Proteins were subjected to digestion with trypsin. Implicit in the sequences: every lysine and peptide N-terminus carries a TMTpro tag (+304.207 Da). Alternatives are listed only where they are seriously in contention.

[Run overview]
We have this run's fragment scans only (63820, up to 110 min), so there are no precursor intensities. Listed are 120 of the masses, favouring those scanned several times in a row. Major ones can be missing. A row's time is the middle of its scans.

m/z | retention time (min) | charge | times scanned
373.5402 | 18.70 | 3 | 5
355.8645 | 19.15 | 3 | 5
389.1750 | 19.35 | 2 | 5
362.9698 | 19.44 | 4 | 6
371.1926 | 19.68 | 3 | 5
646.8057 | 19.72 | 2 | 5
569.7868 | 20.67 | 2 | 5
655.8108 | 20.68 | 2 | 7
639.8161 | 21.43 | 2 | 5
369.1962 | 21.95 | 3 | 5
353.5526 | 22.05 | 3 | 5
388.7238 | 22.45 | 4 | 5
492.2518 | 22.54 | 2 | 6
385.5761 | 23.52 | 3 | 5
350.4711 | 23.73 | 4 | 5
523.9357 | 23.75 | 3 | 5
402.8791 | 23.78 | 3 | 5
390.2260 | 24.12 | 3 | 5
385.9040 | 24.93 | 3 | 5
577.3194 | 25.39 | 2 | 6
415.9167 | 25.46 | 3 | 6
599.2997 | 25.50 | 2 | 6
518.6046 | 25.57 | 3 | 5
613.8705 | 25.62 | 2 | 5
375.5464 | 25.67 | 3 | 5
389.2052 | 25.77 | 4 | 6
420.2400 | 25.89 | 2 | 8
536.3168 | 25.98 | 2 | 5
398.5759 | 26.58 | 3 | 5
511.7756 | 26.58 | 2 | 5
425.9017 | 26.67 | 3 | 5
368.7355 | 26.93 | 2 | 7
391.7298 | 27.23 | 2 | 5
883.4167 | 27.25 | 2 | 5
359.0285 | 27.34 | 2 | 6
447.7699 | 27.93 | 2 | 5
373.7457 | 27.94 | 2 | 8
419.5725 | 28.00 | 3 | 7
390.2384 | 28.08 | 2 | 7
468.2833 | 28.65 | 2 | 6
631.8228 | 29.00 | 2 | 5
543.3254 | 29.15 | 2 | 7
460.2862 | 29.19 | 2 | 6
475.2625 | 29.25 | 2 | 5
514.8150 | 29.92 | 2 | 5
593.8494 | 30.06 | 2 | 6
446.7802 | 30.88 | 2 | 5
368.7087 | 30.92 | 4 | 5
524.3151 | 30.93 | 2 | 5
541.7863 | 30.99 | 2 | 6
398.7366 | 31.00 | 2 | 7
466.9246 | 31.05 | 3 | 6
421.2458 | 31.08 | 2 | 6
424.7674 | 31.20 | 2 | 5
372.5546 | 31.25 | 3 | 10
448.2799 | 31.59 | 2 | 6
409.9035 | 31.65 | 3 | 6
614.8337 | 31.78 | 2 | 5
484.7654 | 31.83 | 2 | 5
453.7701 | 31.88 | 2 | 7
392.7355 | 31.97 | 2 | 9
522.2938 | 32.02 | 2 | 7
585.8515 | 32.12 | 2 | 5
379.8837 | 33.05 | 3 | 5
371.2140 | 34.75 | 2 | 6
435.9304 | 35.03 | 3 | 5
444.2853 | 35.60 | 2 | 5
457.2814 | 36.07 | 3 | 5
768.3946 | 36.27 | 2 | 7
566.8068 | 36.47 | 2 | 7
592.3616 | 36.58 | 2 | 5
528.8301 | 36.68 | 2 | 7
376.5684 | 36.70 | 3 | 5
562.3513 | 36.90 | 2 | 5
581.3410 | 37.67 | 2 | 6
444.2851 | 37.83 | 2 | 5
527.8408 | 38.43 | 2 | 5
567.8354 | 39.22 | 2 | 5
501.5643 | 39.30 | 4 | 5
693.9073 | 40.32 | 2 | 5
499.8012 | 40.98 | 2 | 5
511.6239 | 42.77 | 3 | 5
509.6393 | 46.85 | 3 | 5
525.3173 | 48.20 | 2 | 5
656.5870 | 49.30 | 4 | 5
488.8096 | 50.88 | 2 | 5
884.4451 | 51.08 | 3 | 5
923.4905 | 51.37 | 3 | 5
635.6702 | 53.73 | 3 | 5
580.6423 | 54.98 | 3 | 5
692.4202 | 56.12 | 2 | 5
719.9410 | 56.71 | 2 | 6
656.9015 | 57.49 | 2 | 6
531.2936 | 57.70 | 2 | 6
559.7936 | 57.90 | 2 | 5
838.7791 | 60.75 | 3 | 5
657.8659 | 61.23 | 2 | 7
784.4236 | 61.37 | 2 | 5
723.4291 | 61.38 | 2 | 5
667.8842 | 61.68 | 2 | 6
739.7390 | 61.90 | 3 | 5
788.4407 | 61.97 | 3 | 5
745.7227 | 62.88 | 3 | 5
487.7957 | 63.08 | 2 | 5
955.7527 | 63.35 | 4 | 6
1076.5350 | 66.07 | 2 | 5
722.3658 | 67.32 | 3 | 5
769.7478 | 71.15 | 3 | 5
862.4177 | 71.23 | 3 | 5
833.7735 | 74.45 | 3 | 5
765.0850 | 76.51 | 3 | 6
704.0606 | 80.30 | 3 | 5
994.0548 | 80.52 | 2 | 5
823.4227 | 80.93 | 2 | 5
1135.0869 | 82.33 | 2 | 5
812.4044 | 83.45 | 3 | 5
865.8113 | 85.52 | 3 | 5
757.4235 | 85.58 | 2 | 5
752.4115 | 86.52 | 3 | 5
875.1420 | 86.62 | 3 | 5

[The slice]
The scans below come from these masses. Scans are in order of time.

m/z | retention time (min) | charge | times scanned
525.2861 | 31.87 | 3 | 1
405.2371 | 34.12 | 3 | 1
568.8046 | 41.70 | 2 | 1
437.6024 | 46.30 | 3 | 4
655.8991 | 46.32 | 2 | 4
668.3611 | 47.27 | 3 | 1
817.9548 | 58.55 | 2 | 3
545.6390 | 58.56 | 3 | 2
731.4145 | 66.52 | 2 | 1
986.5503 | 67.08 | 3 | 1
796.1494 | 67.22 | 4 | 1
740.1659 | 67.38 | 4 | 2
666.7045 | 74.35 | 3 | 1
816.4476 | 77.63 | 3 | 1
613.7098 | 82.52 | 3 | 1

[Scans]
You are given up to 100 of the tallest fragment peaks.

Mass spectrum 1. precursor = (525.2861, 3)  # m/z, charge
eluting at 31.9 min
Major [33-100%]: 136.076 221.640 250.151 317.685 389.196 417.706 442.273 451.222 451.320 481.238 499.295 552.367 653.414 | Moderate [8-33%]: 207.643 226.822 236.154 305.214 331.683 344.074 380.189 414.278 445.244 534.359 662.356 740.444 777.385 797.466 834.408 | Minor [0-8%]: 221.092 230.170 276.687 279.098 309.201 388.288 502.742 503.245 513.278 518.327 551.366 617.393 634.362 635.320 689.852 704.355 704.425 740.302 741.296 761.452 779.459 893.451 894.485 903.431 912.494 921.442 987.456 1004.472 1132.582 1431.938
Shortlist:
* HGYDGSTTK [confident, 99%]
What each peak is: {"136.076": "Y immonium", "221.092": "int(GY)", "221.640": "b1^2", "250.151": "b2^2", "276.687": "y2^2", "279.098": "int(YD)", "305.214": "intact tag", "331.683": "b3^2", "380.189": "b4-H2O^2", "389.196": "b4^2", "414.278": "a1", "417.706": "b5^2", "442.273": "b1", "451.320": "y1", "499.295": "b2", "502.742": "b7-H2O^2", "503.245": "b7-H2O^2 M+1", "534.359": "y2-H2O", "552.367": "y2", "634.362": "a3", "653.414": "y3", "662.356": "b3", "740.444": "y4", "777.385": "b4", "779.459": "y5-H2O", "797.466": "y5", "834.408": "b5", "894.485": "y6-H2O", "903.431": "b6-H2O", "912.494": "y6", "921.442": "b6", "1004.472": "b7-H2O", "1132.582": "y8"}

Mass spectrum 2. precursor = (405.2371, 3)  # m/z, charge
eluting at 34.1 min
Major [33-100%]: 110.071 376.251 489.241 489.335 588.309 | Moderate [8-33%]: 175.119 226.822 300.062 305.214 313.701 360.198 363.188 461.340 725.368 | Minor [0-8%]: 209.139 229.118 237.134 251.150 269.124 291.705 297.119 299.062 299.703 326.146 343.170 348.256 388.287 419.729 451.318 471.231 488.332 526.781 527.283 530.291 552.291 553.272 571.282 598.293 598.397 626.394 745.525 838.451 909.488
Shortlist:
* ALHVEGQR [confident, 99%]
What each peak is: {"110.071": "H immonium", "175.119": "y1", "209.139": "int(HV-CO)", "229.118": "int(VE)", "237.134": "int(HV)", "251.150": "int(LH)", "305.214": "intact tag", "313.701": "b3^2", "343.170": "y3-NH3", "348.256": "a1", "360.198": "y3", "363.188": "y6^2", "376.251": "b1", "419.729": "y7^2", "461.340": "a2", "471.231": "y4-H2O", "489.241": "y4", "489.335": "b2", "571.282": "y5-NH3", "588.309": "y5", "598.397": "a3", "626.394": "b3", "725.368": "y6", "838.451": "y7"}

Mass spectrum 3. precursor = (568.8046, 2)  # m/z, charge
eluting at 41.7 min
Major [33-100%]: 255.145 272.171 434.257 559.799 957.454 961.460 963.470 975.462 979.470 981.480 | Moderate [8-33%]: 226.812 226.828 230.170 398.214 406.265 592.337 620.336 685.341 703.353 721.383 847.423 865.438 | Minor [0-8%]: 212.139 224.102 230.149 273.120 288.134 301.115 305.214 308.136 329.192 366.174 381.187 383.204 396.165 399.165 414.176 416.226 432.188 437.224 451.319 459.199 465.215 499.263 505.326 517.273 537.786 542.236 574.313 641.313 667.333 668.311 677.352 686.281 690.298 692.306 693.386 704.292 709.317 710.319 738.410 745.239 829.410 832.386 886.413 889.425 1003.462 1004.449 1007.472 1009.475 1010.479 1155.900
Shortlist: no confident match

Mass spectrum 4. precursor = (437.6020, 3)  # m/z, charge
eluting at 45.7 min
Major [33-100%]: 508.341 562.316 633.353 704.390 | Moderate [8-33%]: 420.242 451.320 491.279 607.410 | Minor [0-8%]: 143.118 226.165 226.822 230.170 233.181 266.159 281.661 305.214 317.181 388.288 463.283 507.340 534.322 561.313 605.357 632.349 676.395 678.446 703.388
Shortlist:
* DAAAAVGK [confident, 99%]
What each peak is: {"226.165": "y1^2", "305.214": "intact tag", "420.242": "b1", "451.320": "y1", "463.283": "a2", "491.279": "b2", "508.341": "y2", "534.322": "a3", "562.316": "b3", "605.357": "a4", "607.410": "y3", "633.353": "b4", "676.395": "a5", "678.446": "y4", "704.390": "b5"}

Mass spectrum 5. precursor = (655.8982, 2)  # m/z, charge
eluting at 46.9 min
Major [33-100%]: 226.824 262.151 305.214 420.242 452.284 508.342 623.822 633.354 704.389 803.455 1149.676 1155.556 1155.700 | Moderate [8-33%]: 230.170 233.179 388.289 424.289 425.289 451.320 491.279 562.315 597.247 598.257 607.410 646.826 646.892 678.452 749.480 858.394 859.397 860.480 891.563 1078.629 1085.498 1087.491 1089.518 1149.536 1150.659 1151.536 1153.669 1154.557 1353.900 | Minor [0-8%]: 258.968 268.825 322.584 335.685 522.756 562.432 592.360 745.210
Same neutral mass as scan 4, in a different charge state. Recurring here: that scan's b2, b3, b4, b5, y1, y2, y3 and y4.
Shortlist:
* DAAAAVGK [confident, 99%]
What each peak is: {"305.214": "intact tag", "420.242": "b1", "451.320": "y1", "491.279": "b2", "508.342": "y2", "562.315": "b3", "607.410": "y3", "633.354": "b4", "646.892": "parent-H2O^2", "678.452": "y4", "704.389": "b5", "749.480": "y5", "803.455": "b6", "860.480": "b7", "891.563": "y7"}

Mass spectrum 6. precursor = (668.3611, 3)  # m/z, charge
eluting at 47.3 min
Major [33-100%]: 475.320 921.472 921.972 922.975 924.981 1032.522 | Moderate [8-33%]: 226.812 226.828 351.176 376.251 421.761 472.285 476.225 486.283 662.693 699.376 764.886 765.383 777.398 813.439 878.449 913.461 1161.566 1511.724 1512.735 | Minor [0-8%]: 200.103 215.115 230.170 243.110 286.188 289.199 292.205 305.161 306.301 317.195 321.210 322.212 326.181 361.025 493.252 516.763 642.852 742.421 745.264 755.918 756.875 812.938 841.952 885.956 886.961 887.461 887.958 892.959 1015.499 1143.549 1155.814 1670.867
Shortlist:
* AVPNREPGTGNINGFR [confident, 99%]
What each peak is: {"305.161": "y2-NH3", "376.251": "b1", "421.761": "b5^2", "475.320": "b2", "476.225": "y4-NH3", "486.283": "b6^2", "493.252": "y4", "516.763": "y10^2", "662.693": "parent-NH3^3", "699.376": "b11^2", "755.918": "b12^2", "764.886": "y14^2", "765.383": "y14^2 M+1", "777.398": "y7", "812.938": "b13^2", "878.449": "y8", "1015.499": "y10-NH3", "1032.522": "y10", "1143.549": "y11-H2O", "1161.566": "y11", "1511.724": "y14-NH3", "1512.735": "y14-NH3 M+1"}

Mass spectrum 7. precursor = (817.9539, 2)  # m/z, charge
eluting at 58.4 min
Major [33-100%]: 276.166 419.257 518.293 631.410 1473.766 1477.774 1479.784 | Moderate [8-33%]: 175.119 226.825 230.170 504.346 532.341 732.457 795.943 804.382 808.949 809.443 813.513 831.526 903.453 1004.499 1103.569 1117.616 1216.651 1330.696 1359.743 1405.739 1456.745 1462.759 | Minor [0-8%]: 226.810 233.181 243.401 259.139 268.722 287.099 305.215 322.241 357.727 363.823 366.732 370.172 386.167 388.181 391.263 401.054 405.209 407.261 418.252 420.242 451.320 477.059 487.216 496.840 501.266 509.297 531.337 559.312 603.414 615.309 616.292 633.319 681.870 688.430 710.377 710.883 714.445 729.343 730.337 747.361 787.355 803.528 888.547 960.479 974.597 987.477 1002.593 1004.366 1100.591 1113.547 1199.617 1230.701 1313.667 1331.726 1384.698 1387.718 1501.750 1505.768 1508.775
Shortlist:
* NIVTVGNDIETR [confident, 99%]
What each peak is: {"175.119": "y1", "259.139": "y2-NH3", "276.166": "y2", "287.099": "int(GND)", "305.215": "intact tag", "386.167": "int(VGND)", "388.181": "y3-NH3", "391.263": "a1", "405.209": "y3", "419.257": "b1", "501.266": "y4-NH3", "504.346": "a2", "518.293": "y4", "532.341": "b2", "603.414": "a3", "615.309": "y5-H2O", "616.292": "y5-NH3", "631.410": "b3", "633.319": "y5", "714.445": "b4-H2O", "730.337": "y6-NH3", "732.457": "b4", "747.361": "y6", "787.355": "y7-NH3", "803.528": "a5", "804.382": "y7", "808.949": "parent-H2O^2", "809.443": "parent-NH3^2", "813.513": "b5-H2O", "831.526": "b5", "888.547": "b6", "903.453": "y8", "974.597": "a7", "987.477": "y9-NH3", "1002.593": "b7", "1004.499": "y9", "1100.591": "b8-NH3", "1103.569": "y10", "1117.616": "b8", "1199.617": "y11-NH3", "1216.651": "y11", "1230.701": "b9", "1359.743": "b10"}

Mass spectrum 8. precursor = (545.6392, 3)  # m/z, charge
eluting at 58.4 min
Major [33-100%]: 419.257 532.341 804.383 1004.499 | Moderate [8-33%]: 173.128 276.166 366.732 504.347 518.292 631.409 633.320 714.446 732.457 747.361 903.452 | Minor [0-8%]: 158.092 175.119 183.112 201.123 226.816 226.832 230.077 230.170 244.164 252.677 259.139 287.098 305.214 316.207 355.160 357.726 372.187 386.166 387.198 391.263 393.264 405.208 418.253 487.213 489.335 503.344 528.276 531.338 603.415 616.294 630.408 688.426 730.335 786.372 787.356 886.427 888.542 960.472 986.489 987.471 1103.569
The same neutral mass as scan 7, at another charge and at about the same time. The peaks in common include scan 7's y3, y4, y5, y6, y7, y8, y9 and y10.
Shortlist:
* NIVTVGNDIETR [confident, 99%]
What each peak is: {"158.092": "y1-NH3", "173.128": "int(VT-CO)", "175.119": "y1", "183.112": "int(VT-H2O)", "201.123": "int(VT)", "230.077": "int(ND)", "259.139": "y2-NH3", "276.166": "y2", "287.098": "int(GND)", "305.214": "intact tag", "372.187": "int(TVGN)", "386.166": "int(VGND)", "387.198": "y3-H2O", "391.263": "a1", "405.208": "y3", "419.257": "b1", "504.347": "a2", "518.292": "y4", "532.341": "b2", "603.415": "a3", "616.294": "y5-NH3", "631.409": "b3", "633.320": "y5", "714.446": "b4-H2O", "730.335": "y6-NH3", "732.457": "b4", "747.361": "y6", "786.372": "y7-H2O", "787.356": "y7-NH3", "804.383": "y7", "886.427": "y8-NH3", "888.542": "b6", "903.452": "y8", "986.489": "y9-H2O", "987.471": "y9-NH3", "1004.499": "y9", "1103.569": "y10"}

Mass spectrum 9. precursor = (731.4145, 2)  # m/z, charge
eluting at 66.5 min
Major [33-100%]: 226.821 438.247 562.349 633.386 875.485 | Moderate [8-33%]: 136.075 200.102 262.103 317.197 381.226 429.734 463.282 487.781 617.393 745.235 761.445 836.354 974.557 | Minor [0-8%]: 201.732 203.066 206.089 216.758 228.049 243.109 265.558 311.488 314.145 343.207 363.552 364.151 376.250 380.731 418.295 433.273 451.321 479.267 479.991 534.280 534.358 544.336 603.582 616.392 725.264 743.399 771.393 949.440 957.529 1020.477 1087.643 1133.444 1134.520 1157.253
Shortlist:
* ASVAQNVILNE [confident, 99%]
What each peak is: {"262.103": "y2", "314.145": "int(AQN)", "376.250": "b1", "463.282": "b2", "534.358": "a3", "544.336": "b3-H2O", "562.349": "b3", "633.386": "b4", "761.445": "b5", "875.485": "b6", "957.529": "b7-NH3", "974.557": "b7", "1087.643": "b8"}

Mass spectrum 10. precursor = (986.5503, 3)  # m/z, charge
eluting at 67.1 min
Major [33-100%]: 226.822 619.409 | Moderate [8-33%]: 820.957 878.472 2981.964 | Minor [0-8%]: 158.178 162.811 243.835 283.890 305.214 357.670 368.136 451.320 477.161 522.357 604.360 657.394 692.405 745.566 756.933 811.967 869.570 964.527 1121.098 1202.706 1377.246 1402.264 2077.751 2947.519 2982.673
Shortlist:
* LADKEFAEQN[+0.9840]GLQEGVPAK [fairly confident, 90%]
What each peak is: {"305.214": "intact tag", "451.320": "y1", "522.357": "y2", "604.360": "b3", "619.409": "y3", "692.405": "b7^2", "756.933": "b8^2", "820.957": "b9^2", "878.472": "b10^2", "1202.706": "y9"}

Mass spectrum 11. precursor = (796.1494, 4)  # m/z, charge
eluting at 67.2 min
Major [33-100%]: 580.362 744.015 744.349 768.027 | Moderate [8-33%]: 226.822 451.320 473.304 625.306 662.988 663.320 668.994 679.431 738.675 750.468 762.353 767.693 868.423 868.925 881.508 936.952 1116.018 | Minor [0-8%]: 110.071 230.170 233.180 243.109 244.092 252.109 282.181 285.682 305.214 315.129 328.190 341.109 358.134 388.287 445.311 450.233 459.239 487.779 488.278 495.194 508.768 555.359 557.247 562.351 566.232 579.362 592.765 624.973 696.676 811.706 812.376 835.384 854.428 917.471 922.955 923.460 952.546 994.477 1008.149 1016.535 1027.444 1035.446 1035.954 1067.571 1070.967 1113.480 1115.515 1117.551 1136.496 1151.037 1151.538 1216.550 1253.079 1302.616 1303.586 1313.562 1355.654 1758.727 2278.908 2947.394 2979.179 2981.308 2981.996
Shortlist:
* PAPMSEAEFRWEHNQDAMAVEK [confident, 99%]
What each peak is: {"110.071": "H immonium", "243.109": "int(NQ)", "244.092": "int(QD)", "252.109": "int(HN)", "305.214": "intact tag", "315.129": "int(QDA)", "358.134": "int(NQD)", "445.311": "a2", "451.320": "y1", "473.304": "b2", "495.194": "int(HNQD)", "562.351": "y2-H2O", "580.362": "y2", "624.973": "b13^3", "662.988": "b14^3", "663.320": "b14^3 M+1", "679.431": "y3", "744.015": "b16^3", "744.349": "b16^3 M+1", "750.468": "y4", "767.693": "b17^3", "868.423": "b12^2", "868.925": "b12^2 M+1", "881.508": "y5", "917.471": "b6", "936.952": "b13^2", "952.546": "y6", "1067.571": "y7", "1115.515": "b16^2", "1117.551": "b8", "1151.037": "b17^2", "1151.538": "b17^2 M+1", "1216.550": "b18^2"}

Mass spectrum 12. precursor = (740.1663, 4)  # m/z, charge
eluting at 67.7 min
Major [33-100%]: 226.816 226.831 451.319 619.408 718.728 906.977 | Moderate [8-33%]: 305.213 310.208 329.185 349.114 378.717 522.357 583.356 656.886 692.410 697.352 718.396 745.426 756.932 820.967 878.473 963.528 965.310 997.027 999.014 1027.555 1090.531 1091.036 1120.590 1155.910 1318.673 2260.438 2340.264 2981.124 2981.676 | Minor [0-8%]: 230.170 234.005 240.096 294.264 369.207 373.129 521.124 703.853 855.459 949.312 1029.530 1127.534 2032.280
The same neutral mass as scan 10, in a different charge state. Shared peaks include scan 10's b7^2, b8^2, b9^2, b10^2, y1, y2 and y3.
Shortlist:
* LADKEFAEQN[+0.9840]GLQEGVPAK [confident, 98%]
What each peak is: {"305.213": "intact tag", "310.208": "y3^2", "451.319": "y1", "522.357": "y2", "583.356": "b5^2", "619.408": "y3", "656.886": "b6^2", "692.410": "b7^2", "756.932": "b8^2", "820.967": "b9^2", "878.473": "b10^2", "906.977": "b11^2", "963.528": "b12^2", "1027.555": "b13^2", "1120.590": "b15^2"}

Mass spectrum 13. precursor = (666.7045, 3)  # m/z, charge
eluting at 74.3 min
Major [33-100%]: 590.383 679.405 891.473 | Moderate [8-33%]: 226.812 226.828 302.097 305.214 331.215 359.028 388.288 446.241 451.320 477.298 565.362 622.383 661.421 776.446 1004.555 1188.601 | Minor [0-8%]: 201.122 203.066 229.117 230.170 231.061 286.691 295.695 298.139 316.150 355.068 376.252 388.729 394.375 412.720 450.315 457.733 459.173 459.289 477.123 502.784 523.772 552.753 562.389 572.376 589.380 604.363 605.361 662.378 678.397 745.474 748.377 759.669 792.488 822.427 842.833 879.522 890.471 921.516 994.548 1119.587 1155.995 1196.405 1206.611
Shortlist:
* ATLADDIDSLGGNK [confident, 99%]
What each peak is: {"201.122": "int(SL)", "203.066": "int(DS)", "229.117": "int(DI)", "231.061": "int(DD)", "298.139": "int(IDS-H2O)", "302.097": "int(ADD)", "305.214": "intact tag", "316.150": "int(IDS)", "376.252": "b1", "451.320": "y1", "459.173": "int(DDID)", "459.289": "b2-H2O", "477.298": "b2", "562.389": "a3", "565.362": "y2", "572.376": "b3-H2O", "590.383": "b3", "605.361": "y3-NH3", "622.383": "y3", "661.421": "b4", "662.378": "y4-NH3", "679.405": "y4", "776.446": "b5", "792.488": "y5", "879.522": "y6", "891.473": "b6", "994.548": "y7", "1004.555": "b7", "1119.587": "b8", "1188.601": "b9-H2O", "1206.611": "b9"}

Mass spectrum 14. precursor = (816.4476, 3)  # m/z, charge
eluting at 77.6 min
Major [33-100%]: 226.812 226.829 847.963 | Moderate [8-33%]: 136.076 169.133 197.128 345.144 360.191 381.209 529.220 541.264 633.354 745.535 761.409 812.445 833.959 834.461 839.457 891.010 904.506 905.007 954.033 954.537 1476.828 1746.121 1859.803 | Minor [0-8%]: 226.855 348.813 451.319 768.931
Shortlist:
* AEQQLDKDSAIVPVYY [confident, 99%]
What each peak is: {"136.076": "Y immonium", "345.144": "y2", "360.191": "int(PVY)", "541.264": "y4", "633.354": "b3", "761.409": "b4", "768.931": "b8^2", "812.445": "b9^2", "839.457": "b10-NH3^2", "847.963": "b10^2", "904.506": "b11^2", "905.007": "b11^2 M+1", "954.033": "b12^2"}

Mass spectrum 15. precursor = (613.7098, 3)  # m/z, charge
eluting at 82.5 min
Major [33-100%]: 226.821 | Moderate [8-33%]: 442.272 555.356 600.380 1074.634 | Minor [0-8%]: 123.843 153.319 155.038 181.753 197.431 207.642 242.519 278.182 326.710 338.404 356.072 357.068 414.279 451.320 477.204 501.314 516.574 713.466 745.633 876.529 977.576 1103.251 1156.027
Shortlist:
* HLPLPTYLVVQVR [confident, 99%]
What each peak is: {"278.182": "b2^2", "326.710": "b3^2", "414.279": "a1", "442.272": "b1", "501.314": "y4", "555.356": "b2", "600.380": "y5", "713.466": "y6", "876.529": "y7", "977.576": "y8", "1074.634": "y9"}

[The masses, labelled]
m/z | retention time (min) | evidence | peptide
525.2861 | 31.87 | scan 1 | HGYDGSTTK
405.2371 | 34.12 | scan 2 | ALHVEGQR
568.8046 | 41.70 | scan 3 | unlabelled
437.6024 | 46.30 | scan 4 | DAAAAVGK
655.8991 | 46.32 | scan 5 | DAAAAVGK
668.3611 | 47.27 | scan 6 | AVPNREPGTGNINGFR
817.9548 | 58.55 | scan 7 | NIVTVGNDIETR
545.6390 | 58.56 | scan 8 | NIVTVGNDIETR
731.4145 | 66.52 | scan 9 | ASVAQNVILNE
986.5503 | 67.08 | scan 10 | LADKEFAEQN[+0.9840]GLQEGVPAK
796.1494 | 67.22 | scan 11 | PAPMSEAEFRWEHNQDAMAVEK
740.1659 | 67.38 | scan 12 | LADKEFAEQN[+0.9840]GLQEGVPAK
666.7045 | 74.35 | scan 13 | ATLADDIDSLGGNK
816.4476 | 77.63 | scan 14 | AEQQLDKDSAIVPVYY
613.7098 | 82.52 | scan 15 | HLPLPTYLVVQVR